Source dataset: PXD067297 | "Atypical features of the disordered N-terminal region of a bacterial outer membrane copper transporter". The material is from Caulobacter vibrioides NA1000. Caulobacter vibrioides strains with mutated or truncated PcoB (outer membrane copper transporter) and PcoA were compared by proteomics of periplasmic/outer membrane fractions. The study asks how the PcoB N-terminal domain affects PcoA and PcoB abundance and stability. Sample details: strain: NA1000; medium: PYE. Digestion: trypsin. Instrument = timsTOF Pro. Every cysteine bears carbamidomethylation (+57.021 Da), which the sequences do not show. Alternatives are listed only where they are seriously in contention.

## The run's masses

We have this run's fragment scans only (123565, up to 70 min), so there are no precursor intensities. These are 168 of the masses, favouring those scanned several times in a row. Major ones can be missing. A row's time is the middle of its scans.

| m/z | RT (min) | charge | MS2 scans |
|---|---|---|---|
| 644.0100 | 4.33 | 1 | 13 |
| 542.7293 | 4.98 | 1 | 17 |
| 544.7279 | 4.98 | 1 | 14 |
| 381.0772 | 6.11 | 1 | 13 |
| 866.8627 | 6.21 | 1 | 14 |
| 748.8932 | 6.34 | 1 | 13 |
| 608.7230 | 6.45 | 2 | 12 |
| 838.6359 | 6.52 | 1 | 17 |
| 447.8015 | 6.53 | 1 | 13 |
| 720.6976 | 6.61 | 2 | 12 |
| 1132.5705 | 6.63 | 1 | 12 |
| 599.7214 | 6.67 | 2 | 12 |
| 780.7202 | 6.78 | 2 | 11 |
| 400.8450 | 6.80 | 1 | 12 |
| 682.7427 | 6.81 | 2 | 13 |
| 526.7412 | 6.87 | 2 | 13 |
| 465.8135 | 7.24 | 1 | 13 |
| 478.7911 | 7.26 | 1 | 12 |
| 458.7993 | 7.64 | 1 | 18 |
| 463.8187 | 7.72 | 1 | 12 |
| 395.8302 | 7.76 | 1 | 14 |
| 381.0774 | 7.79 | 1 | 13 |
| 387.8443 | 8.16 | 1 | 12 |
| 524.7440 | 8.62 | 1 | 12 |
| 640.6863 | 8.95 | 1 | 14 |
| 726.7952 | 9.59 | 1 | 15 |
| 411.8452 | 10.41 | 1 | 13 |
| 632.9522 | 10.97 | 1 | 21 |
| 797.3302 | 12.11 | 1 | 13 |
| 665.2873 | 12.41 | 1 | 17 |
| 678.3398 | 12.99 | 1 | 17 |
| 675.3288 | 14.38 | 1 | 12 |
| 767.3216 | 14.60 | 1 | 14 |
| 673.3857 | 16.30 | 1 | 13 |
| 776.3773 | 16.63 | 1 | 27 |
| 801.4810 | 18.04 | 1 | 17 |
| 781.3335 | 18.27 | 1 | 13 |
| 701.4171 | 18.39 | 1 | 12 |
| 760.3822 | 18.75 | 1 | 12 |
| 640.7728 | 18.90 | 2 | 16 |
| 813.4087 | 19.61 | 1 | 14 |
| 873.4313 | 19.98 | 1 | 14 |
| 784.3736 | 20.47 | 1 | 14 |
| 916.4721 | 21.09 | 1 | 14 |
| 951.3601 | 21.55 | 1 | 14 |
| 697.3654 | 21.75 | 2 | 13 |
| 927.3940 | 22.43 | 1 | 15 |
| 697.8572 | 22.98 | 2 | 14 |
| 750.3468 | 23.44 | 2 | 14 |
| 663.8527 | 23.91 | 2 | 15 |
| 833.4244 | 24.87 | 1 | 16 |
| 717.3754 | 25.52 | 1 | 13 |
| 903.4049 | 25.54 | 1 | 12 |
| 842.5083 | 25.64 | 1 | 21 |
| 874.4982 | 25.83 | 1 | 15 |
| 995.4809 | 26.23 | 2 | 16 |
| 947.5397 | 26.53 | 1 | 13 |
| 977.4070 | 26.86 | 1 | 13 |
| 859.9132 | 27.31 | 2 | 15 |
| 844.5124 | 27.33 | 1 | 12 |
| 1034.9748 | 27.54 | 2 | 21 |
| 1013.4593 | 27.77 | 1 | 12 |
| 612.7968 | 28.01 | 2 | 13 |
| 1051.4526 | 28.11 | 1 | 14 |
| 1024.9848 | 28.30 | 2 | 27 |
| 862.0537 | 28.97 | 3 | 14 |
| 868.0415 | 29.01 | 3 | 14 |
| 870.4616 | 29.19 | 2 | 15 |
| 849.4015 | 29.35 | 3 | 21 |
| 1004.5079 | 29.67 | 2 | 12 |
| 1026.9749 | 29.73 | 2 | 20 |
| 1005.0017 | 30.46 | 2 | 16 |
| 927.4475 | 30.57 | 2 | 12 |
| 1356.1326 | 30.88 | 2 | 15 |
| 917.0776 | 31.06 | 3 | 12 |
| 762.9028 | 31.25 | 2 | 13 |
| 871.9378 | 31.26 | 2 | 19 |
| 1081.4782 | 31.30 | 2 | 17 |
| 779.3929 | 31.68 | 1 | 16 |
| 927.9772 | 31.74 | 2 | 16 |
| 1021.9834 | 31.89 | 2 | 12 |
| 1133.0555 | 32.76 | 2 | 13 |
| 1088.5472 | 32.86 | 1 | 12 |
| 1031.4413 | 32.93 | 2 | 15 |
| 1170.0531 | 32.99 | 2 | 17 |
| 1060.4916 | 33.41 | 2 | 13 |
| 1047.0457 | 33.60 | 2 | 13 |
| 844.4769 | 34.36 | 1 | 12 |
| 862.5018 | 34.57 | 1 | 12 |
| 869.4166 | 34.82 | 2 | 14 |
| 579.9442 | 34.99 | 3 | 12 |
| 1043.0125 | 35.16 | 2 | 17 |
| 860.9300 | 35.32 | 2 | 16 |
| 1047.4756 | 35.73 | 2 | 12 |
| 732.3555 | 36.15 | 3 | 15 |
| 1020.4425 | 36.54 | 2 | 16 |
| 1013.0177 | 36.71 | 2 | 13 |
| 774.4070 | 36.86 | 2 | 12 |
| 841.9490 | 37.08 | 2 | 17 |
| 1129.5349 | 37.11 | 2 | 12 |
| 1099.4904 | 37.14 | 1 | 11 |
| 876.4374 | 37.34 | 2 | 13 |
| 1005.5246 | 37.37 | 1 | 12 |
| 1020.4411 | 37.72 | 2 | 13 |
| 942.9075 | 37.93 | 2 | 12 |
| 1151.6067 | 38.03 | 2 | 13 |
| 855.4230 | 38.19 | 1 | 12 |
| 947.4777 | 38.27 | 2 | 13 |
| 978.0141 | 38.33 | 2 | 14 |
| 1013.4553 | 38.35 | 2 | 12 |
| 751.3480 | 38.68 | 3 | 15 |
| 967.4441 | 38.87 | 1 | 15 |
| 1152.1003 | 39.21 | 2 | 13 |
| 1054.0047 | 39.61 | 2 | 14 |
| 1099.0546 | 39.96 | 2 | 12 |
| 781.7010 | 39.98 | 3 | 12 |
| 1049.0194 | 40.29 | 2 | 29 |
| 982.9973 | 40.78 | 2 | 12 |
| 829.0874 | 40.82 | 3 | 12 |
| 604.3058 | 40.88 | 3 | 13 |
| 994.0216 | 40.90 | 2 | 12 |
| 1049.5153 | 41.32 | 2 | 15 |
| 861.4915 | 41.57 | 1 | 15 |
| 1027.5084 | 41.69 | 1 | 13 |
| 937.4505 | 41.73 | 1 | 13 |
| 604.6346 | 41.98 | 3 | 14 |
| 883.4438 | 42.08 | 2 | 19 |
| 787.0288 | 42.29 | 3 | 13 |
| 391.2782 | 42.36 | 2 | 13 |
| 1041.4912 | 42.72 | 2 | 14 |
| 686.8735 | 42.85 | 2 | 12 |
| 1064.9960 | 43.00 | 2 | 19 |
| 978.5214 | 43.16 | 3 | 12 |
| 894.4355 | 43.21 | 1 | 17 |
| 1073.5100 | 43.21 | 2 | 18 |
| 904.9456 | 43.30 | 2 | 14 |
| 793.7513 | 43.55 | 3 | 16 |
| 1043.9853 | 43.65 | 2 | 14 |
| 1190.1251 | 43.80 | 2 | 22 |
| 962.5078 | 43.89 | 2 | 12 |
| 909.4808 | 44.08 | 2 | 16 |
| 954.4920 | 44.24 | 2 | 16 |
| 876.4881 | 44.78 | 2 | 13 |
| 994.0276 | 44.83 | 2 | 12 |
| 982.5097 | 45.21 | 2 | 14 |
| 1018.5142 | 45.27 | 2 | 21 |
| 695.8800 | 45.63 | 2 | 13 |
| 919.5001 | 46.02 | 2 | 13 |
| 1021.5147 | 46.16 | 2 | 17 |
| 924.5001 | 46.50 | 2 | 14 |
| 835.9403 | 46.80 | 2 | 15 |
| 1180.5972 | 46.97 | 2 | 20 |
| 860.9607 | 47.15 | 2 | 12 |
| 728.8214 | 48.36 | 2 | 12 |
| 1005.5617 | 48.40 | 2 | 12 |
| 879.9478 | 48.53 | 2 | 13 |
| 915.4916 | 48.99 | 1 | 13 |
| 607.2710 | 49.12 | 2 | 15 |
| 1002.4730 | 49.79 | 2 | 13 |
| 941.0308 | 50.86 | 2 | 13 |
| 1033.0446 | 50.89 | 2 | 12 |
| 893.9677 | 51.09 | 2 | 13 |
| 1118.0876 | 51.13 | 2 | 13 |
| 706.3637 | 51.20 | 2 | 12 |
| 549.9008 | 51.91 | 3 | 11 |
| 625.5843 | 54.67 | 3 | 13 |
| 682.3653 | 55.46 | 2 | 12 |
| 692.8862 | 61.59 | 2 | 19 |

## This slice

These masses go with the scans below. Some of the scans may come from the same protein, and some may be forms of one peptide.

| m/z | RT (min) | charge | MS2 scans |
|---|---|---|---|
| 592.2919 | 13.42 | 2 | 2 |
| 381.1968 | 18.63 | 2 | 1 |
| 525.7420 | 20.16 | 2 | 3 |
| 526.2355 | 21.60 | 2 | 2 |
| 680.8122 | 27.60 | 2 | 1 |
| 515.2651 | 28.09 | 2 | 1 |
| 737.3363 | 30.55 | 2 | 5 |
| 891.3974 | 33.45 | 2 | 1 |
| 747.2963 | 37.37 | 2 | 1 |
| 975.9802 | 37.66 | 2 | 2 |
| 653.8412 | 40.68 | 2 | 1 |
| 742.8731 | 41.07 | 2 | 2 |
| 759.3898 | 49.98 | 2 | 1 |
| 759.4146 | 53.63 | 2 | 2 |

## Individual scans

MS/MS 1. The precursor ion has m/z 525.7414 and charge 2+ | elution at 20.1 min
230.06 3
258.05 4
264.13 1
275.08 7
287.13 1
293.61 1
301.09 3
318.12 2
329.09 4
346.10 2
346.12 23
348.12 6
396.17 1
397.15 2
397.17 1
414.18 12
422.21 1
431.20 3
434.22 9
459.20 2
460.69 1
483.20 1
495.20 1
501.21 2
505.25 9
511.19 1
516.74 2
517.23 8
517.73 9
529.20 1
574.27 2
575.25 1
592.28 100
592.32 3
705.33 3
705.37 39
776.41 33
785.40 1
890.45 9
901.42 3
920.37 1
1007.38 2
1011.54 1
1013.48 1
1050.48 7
Marked peaks: 434.22 [y4+], 505.25 [y5+], 592.28 [y6+], 705.37 [y7+], 776.41 [y8+], 890.45 [y9+], 275.08 [b2+], 346.12 [b3+], 459.20 [b4+], 574.27 [y6-H2O+], 258.05 [b2-NH3+], 329.09 [b3-NH3+], 529.20 [b5-NH3+], 516.74 [prec-H2O++], 517.23 [prec-NH3++], 1050.48 [prec+], 287.13 [internal-SAGA], 517.73 [prec-NH3++ iso1]
Likeliest peptide: CNAISAGAMR [0.99]
Source protein: Enoyl-[acyl-carrier-protein] reductase [NADH] (fabI, A0A0H3CEH0)

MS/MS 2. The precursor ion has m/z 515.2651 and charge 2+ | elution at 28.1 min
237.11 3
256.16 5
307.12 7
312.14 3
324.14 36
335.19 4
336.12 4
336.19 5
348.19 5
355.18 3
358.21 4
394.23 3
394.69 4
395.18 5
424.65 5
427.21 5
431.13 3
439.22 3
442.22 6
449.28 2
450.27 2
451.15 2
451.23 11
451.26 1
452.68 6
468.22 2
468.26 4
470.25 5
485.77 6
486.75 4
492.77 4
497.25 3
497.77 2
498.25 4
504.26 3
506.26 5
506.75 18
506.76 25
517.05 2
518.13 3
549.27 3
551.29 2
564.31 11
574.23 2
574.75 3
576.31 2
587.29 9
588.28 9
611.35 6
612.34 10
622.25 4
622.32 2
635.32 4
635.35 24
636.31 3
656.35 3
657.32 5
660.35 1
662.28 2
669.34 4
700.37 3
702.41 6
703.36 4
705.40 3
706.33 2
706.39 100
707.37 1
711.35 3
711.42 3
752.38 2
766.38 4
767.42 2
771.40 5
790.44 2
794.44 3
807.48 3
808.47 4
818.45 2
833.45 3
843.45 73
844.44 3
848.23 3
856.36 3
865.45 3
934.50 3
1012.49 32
Marked peaks: 451.23 [y3+], 564.31 [y4+], 635.35 [y5+], 706.39 [y6+], 843.45 [y7+], 324.14 [b2+], 395.18 [b3+], 506.26 [prec-H2O++], 506.76 [prec-NH3++]
Likeliest peptide: WHAAIFER [0.98]
Source protein: NeuB-family N-acetylneuraminate synthase (CCNA_02961, A0A0H3CBW2)

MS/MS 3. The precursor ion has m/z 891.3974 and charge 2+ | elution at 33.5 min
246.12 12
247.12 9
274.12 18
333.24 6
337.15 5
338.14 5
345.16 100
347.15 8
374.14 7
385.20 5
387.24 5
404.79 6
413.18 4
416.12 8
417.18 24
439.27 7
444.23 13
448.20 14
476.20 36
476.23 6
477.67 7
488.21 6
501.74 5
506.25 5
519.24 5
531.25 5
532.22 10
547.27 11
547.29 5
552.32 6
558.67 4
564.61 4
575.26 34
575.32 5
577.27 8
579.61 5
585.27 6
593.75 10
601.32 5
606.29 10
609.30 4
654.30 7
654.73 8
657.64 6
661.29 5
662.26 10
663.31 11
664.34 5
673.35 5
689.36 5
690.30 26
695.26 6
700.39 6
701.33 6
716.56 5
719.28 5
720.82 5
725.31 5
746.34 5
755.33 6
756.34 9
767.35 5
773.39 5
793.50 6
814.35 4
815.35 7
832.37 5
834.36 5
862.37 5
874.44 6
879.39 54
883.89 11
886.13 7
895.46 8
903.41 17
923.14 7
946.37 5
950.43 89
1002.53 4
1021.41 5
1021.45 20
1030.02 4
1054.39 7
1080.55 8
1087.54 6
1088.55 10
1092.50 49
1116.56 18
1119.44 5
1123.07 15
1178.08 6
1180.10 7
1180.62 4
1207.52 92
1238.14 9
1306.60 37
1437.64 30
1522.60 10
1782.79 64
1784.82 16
Marked peaks: 606.29 [y5+], 663.31 [y6+], 879.39 [y8+], 950.43 [y9+], 1021.45 [y10+], 1092.50 [y11+], 1207.52 [y12+], 1306.60 [y13+], 1437.64 [y14+], 274.12 [b2+], 345.16 [b3+], 476.20 [b4+], 575.26 [b5+], 690.30 [b6+], 832.37 [b8+], 903.41 [b9+], 1522.60 [b15+], 746.34 [y7-H2O+], 862.37 [y8-NH3+], 814.35 [b8-H2O+], 246.12 [a2+], 448.20 [a4+], 417.18 [internal-AMVD]
Likeliest peptide: CLAMVDAAADTGCDAIK [0.99]
Source protein: NeuB-family N-acetylneuraminate synthase (CCNA_02961, A0A0H3CBW2)

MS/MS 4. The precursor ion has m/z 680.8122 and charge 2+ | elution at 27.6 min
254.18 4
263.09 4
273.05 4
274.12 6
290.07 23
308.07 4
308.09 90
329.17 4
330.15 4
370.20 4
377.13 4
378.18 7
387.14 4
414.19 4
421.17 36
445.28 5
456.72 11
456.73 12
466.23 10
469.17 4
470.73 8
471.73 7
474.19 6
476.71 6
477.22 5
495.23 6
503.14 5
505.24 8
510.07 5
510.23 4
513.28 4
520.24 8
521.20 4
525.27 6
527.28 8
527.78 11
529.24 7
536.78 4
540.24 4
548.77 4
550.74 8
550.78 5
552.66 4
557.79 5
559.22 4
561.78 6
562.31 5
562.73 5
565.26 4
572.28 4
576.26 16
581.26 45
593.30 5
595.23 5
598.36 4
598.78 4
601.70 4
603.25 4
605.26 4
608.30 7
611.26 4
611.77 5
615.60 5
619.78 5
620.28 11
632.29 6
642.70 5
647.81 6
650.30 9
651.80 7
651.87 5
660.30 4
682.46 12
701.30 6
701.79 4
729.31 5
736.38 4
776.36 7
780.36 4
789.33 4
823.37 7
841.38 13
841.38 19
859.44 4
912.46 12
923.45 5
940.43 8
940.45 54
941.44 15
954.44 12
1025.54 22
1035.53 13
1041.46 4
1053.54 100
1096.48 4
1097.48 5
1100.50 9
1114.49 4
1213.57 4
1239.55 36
Marked peaks: 308.09 [y2+], 421.17 [y3+], 520.24 [y4+], 780.36 [y6+], 581.26 [b6+], 841.38 [b8+], 940.45 [b9+], 470.73 [b9++], 1053.54 [b10+], 527.28 [b10++], 1213.57 [b11+], 660.30 [b7-H2O+], 823.37 [b8-H2O+], 1035.53 [b10-H2O+], 912.46 [a9+], 1025.54 [a10+]
Likeliest peptide: IGADHSPYVICE [0.70] / something else [0.30]
Source protein: NeuB-family N-acetylneuraminate synthase (CCNA_02961, A0A0H3CBW2), if the peptide is right

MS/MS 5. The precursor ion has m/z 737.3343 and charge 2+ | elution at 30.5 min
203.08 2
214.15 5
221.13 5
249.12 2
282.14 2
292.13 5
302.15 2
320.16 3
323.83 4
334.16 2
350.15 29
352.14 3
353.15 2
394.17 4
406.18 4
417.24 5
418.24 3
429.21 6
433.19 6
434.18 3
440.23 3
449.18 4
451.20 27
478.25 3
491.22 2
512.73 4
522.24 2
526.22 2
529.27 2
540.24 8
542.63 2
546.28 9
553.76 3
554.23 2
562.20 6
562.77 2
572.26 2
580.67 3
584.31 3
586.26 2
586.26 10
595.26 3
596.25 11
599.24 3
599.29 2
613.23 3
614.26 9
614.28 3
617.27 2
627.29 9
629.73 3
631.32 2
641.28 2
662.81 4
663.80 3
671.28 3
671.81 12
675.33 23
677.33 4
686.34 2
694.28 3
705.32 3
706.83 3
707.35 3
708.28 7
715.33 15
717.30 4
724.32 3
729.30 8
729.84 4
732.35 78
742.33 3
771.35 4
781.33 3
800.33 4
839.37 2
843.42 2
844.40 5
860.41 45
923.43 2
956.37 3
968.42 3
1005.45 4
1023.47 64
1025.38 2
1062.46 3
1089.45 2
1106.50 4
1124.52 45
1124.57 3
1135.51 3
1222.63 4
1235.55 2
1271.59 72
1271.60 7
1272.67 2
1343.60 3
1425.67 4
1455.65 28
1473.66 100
Marked peaks: 417.24 [y3+], 546.28 [y4+], 675.33 [y5+], 732.35 [y6+], 860.41 [y7+], 1023.47 [y8+], 1124.52 [y9+], 562.77 [y9++], 1271.59 [y10+], 671.81 [y11++], 203.08 [b2+], 350.15 [b3+], 451.20 [b4+], 614.26 [b5+], 742.33 [b6+], 715.33 [y6-NH3+], 1005.45 [y8-H2O+], 1106.50 [y9-H2O+], 553.76 [y9-H2O++], 627.29 [y10-H2O++], 662.81 [y11-H2O++], 433.19 [b4-H2O+], 596.25 [b5-H2O+], 724.32 [b6-H2O+], 781.33 [b7-H2O+], 586.26 [a5+], 1473.66 [prec+], 292.13 [internal-YQ], 302.15 [internal-AFT-H2O], 320.16 [internal-AFT], 540.24 [internal-FTYQ]
Likeliest peptide: MAFTYQGEELER [0.99]
Source protein: Enoyl-[acyl-carrier-protein] reductase [NADH] (fabI, A0A0H3CEH0)

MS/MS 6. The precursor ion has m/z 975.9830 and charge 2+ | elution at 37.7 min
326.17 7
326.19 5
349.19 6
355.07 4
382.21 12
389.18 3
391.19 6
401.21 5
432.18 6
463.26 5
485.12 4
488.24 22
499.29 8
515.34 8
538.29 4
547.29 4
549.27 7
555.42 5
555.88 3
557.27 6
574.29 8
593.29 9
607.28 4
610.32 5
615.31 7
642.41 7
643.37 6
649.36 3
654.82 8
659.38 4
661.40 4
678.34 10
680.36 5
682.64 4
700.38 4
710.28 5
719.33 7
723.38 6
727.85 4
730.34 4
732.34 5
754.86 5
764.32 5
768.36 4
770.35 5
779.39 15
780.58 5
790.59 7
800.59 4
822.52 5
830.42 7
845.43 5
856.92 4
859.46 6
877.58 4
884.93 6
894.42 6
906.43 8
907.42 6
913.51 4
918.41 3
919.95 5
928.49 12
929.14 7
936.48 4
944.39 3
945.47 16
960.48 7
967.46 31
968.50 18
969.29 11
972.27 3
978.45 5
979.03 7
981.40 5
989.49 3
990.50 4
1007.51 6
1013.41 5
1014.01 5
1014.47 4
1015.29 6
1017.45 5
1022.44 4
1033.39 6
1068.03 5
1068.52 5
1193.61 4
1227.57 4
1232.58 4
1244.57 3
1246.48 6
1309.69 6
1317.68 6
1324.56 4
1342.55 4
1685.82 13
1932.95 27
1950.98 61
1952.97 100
Marked peaks: 401.21 [y3+], 615.31 [y5+], 730.34 [y6+], 678.34 [b6+], 894.42 [b8+], 1007.51 [b9+], 326.17 [b3-NH3+], 488.24 [b4-H2O+], 989.49 [b9-H2O+], 845.43 [b15-NH3++], 967.46 [prec-NH3++], 1950.98 [prec+], 990.50 [b9-H2O+ iso1]
Likeliest peptide: IQTYTADTITLDVDRPE [0.55] / something else [0.45]
Source protein: NeuB-family N-acetylneuraminate synthase (CCNA_02961, A0A0H3CBW2), if the peptide is right

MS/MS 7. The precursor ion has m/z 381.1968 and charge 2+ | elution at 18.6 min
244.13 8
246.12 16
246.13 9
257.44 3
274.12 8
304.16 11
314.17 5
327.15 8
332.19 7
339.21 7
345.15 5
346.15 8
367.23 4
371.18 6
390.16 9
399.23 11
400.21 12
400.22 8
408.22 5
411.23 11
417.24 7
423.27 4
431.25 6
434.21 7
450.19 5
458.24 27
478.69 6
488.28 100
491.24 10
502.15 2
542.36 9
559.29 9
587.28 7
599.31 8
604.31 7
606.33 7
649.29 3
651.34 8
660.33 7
Marked peaks: 304.16 [y2+], 417.24 [y3+], 488.28 [y4+], 458.24 [b5+], 587.28 [b6+], 399.23 [y3-H2O+], 327.15 [b4-H2O+], 246.12 [a3+], 559.29 [a6+], 314.17 [internal-ALE]
Likeliest peptide: MAAALER [0.70] / something else [0.30]
Source protein: 3'-5' exonuclease (CA606_07360, A0A290MRT6), if the peptide is right

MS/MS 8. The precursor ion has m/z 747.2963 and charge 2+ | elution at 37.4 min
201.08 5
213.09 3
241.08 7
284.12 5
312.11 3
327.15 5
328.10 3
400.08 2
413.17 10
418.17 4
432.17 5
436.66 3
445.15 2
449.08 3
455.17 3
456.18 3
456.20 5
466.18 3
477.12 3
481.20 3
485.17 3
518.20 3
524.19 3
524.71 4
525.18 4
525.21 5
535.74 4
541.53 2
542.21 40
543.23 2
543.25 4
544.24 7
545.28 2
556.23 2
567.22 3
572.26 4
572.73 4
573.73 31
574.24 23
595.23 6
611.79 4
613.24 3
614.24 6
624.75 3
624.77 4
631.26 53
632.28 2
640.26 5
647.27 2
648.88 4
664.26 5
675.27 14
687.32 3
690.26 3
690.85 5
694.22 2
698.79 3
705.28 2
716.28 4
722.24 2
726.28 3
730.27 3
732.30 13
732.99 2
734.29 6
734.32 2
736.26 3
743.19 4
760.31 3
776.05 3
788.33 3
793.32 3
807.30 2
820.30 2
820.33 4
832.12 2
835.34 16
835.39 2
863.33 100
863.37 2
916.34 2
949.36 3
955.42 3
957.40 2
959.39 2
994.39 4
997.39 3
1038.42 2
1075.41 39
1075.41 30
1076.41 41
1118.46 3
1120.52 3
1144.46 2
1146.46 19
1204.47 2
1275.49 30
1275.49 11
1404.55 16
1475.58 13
Marked peaks: 631.26 [y6+], 544.24 [b5+], 675.27 [b6+], 732.30 [b7+], 863.33 [b8+], 432.17 [b8++], 1075.41 [b10+], 1146.46 [b11+], 573.73 [b11++], 1275.49 [b12+], 1404.55 [b13+], 201.08 [y2-H2O+], 613.24 [y6-H2O+], 647.27 [a6+], 835.34 [a8+], 1118.46 [a11+], 413.17 [internal-PDAE], 542.21 [internal-PDAEE]
Likeliest peptide: AGFHMMGMPDAEEA [0.99]
Source protein: Enoyl-[acyl-carrier-protein] reductase [NADH] (fabI, A0A0H3CEH0)

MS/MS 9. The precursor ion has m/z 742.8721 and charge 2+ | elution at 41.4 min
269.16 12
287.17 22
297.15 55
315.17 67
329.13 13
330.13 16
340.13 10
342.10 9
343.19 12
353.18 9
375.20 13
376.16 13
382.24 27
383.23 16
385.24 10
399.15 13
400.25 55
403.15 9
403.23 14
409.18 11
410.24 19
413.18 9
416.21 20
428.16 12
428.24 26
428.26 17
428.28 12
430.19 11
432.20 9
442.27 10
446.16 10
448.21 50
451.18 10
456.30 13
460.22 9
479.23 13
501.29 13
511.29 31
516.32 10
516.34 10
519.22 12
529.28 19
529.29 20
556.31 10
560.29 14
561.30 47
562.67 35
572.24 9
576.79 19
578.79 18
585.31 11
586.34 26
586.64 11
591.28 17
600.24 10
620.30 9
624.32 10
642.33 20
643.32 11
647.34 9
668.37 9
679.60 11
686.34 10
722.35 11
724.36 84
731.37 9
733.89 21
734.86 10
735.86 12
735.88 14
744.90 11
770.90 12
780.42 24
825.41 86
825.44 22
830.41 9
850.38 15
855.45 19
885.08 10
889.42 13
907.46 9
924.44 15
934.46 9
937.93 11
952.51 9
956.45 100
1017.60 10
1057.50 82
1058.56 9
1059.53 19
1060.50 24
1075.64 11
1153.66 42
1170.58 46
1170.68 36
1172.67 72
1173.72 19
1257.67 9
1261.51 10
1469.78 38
Marked peaks: 448.21 [y4+], 561.30 [y5+], 724.36 [y6+], 825.41 [y7+], 956.45 [y8+], 1057.50 [y9+], 1170.58 [y10+], 642.33 [y11++], 315.17 [b4+], 428.26 [b5+], 529.29 [b6+], 924.44 [b9+], 576.79 [y10-H2O++], 297.15 [b4-H2O+], 410.24 [b5-H2O+], 511.29 [b6-H2O+], 400.25 [a5+]
Likeliest peptide: GGSLITMTYLGSER [0.99]
Source protein: Enoyl-[acyl-carrier-protein] reductase [NADH] (fabI, A0A0H3CEH0)

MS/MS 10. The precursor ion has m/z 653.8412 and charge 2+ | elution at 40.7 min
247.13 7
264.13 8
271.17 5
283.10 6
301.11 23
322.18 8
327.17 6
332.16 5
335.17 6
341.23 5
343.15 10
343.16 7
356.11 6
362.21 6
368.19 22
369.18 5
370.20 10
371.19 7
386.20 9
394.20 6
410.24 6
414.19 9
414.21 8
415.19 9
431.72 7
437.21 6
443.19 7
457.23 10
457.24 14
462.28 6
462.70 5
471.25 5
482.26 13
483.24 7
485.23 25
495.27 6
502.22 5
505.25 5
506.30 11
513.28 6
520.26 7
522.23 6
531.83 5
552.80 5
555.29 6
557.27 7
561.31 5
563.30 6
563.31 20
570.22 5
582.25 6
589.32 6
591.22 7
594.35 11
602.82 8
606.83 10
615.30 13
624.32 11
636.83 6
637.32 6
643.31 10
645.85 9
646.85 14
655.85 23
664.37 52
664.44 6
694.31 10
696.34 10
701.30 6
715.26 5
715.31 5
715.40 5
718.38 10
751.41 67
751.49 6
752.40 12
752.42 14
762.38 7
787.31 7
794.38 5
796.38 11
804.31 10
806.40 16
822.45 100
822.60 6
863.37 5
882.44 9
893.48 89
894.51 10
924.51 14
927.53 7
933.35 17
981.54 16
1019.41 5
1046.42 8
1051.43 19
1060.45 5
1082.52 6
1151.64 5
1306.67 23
Marked peaks: 322.18 [y2+], 506.30 [y4+], 664.37 [y6+], 751.41 [y7+], 822.45 [y8+], 893.48 [y9+], 301.11 [b4+], 414.19 [b5+], 485.23 [b6+], 643.31 [b8+], 495.27 [y10-NH3++], 283.10 [b4-H2O+], 696.34 [b9-H2O+], 386.20 [a5+], 1306.67 [prec+]
Likeliest peptide: ADGGLAASASAIFR [0.90]
Source protein: PaaI-family thioesterase-like protein (CCNA_03564, A0A0H3CFA2)

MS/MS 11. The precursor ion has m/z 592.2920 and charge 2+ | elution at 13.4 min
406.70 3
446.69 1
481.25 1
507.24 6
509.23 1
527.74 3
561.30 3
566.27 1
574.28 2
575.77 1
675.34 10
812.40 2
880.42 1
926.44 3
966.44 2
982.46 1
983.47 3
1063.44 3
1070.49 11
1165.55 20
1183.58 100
Marked peaks: 561.30 [y5+], 675.34 [y6+], 812.40 [y7+], 406.70 [y7++], 926.44 [y8+], 983.47 [y9+], 1070.49 [y10+], 880.42 [b9+], 966.44 [y9-NH3+], 1183.58 [prec+]
Likeliest peptide: LSGNHNGSLER [0.99]
Source protein: NeuB-family N-acetylneuraminate synthase (CCNA_02961, A0A0H3CBW2)

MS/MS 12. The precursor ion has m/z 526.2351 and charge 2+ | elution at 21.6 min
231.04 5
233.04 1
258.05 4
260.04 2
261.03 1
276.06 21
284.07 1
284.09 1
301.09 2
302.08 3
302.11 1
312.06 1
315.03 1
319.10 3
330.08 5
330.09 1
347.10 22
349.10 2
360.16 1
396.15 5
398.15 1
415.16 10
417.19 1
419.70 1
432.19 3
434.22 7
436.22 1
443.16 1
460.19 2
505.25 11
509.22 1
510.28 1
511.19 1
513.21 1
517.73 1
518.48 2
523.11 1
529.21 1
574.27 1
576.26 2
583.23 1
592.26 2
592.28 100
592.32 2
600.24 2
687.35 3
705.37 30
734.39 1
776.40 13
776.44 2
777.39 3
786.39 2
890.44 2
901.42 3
Compared with scan 1, the neutral mass is about 0.99 Da heavier. The peaks in common include that scan's y4+, y5+, y6+, y7+ and y8+. Moved by the same mass: scan 1's b2+ to 276.06, b3+ to 347.10, b4+ to 460.19.
Marked peaks: 434.22 [y4+], 505.25 [y5+], 592.28 [y6+], 705.37 [y7+], 776.40 [y8+], 276.06 [b2+], 347.10 [b3+], 460.19 [b4+], 417.19 [y4-NH3+], 574.27 [y6-H2O+], 687.35 [y7-H2O+], 258.05 [b2-H2O+], 330.08 [b3-NH3+], 443.16 [b4-NH3+], 529.21 [b5-H2O+], 600.24 [b6-H2O+], 319.10 [a3+], 432.19 [a4+], 517.73 [prec-NH3++]
Likeliest peptide: CN(deam)AISAGAMR [0.99]
Source protein: Enoyl-[acyl-carrier-protein] reductase [NADH] (fabI, A0A0H3CEH0)

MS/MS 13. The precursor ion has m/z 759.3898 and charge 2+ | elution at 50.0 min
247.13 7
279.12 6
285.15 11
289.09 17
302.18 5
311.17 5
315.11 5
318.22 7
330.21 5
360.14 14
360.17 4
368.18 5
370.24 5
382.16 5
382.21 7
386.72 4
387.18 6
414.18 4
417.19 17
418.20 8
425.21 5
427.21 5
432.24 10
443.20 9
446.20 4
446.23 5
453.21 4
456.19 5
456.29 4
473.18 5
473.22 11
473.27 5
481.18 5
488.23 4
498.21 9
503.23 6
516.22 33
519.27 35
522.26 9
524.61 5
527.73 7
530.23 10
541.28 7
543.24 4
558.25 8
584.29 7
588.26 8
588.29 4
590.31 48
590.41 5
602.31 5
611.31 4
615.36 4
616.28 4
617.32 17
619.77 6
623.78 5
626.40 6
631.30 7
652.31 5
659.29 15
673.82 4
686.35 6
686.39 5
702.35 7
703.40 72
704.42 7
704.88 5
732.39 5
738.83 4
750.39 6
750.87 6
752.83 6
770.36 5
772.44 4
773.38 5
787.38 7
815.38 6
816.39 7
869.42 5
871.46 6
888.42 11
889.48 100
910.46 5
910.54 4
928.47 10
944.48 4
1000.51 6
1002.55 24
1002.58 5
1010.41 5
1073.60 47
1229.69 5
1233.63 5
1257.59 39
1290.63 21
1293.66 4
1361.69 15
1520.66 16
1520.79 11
Marked peaks: 432.24 [y4+], 519.27 [y5+], 590.31 [y6+], 703.40 [y7+], 889.48 [y8+], 1002.55 [y9+], 1073.60 [y10+], 1233.63 [y11+], 617.32 [y11++], 1290.63 [y12+], 1361.69 [y13+], 285.15 [b4+], 516.22 [b6+], 815.38 [b8+], 928.47 [b9+], 871.46 [y8-H2O+], 498.21 [b6-H2O+], 611.31 [b7-H2O+], 910.46 [b9-H2O+], 488.23 [a6+], 750.39 [prec-H2O++], 750.87 [prec-NH3++]
Likeliest peptide: GVAGCALWLASDLGK [0.99]
Source protein: Enoyl-[acyl-carrier-protein] reductase [NADH] (fabI, A0A0H3CEH0)

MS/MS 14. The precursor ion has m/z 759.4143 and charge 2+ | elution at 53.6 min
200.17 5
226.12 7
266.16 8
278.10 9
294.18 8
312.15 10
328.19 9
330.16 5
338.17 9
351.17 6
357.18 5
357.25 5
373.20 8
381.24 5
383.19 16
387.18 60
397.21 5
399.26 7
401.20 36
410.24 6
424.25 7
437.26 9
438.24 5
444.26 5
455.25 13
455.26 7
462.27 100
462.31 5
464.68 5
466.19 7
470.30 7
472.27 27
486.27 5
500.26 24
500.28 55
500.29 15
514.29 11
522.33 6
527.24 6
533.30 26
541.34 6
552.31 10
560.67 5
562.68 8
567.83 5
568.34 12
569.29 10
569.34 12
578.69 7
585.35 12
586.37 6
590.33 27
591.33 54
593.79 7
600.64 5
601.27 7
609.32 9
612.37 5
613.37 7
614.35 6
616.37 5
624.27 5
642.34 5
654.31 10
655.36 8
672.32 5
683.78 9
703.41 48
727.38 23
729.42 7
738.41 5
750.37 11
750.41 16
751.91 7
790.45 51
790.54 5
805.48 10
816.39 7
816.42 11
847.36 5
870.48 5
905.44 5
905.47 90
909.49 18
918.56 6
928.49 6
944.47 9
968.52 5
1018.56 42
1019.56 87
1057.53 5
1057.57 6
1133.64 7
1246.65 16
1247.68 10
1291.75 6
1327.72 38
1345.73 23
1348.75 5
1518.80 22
Marked peaks: 294.18 [y2+], 462.27 [y4+], 533.30 [y5+], 590.33 [y6+], 703.41 [y7+], 790.45 [y8+], 905.47 [y9+], 1018.56 [y10+], 1246.65 [y12+], 1345.73 [y13+], 387.18 [b4+], 500.28 [b5+], 613.37 [b6+], 928.49 [b9+], 444.26 [y4-H2O+], 1327.72 [y13-H2O+], 472.27 [a5+], 750.41 [prec-H2O++], 226.12 [internal-GAP], 328.19 [internal-VDL]
Likeliest peptide: TAVDLLDSLGAPAFK [0.99]
Source protein: NeuB-family N-acetylneuraminate synthase (CCNA_02961, A0A0H3CBW2)

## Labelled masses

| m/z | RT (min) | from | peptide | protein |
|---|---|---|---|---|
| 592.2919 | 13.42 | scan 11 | LSGNHNGSLER | NeuB-family N-acetylneuraminate synthase (A0A0H3CBW2) |
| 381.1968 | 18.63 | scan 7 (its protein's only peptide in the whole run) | MAAALER (uncertain) | 3'-5' exonuclease (A0A290MRT6), if the peptide is right (rests on one peptide) |
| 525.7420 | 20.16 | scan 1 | CNAISAGAMR | fabI |
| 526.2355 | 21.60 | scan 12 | CN(deam)AISAGAMR | fabI |
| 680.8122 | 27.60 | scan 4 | IGADHSPYVICE (uncertain) | NeuB-family N-acetylneuraminate synthase (A0A0H3CBW2), if the peptide is right |
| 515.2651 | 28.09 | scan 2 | WHAAIFER | NeuB-family N-acetylneuraminate synthase (A0A0H3CBW2) |
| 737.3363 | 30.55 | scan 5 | MAFTYQGEELER | fabI |
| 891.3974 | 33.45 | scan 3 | CLAMVDAAADTGCDAIK | NeuB-family N-acetylneuraminate synthase (A0A0H3CBW2) |
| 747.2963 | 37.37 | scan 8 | AGFHMMGMPDAEEA | fabI |
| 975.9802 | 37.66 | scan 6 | IQTYTADTITLDVDRPE (uncertain) | NeuB-family N-acetylneuraminate synthase (A0A0H3CBW2), if the peptide is right |
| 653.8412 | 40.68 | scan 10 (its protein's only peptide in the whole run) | ADGGLAASASAIFR | PaaI-family thioesterase-like protein (A0A0H3CFA2) (rests on one peptide) |
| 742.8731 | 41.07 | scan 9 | GGSLITMTYLGSER | fabI |
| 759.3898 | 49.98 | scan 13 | GVAGCALWLASDLGK | fabI |
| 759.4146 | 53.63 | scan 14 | TAVDLLDSLGAPAFK | NeuB-family N-acetylneuraminate synthase (A0A0H3CBW2) |

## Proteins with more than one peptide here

- Scans 1, 5, 8, 9, 12 and 13: 5 peptides of Enoyl-[acyl-carrier-protein] reductase [NADH] (fabI, A0A0H3CEH0). These scans cover residues 44-55, 147-160, 193-202, 233-247 and 258-271 of its 271 residues.
- Scans 2, 3, 11 and 14: 4 peptides of NeuB-family N-acetylneuraminate synthase (CCNA_02961, A0A0H3CBW2). These scans cover residues 31-58, 101-108 and 124-138 of its 356 residues. Scans 4 and 6 may belong here too.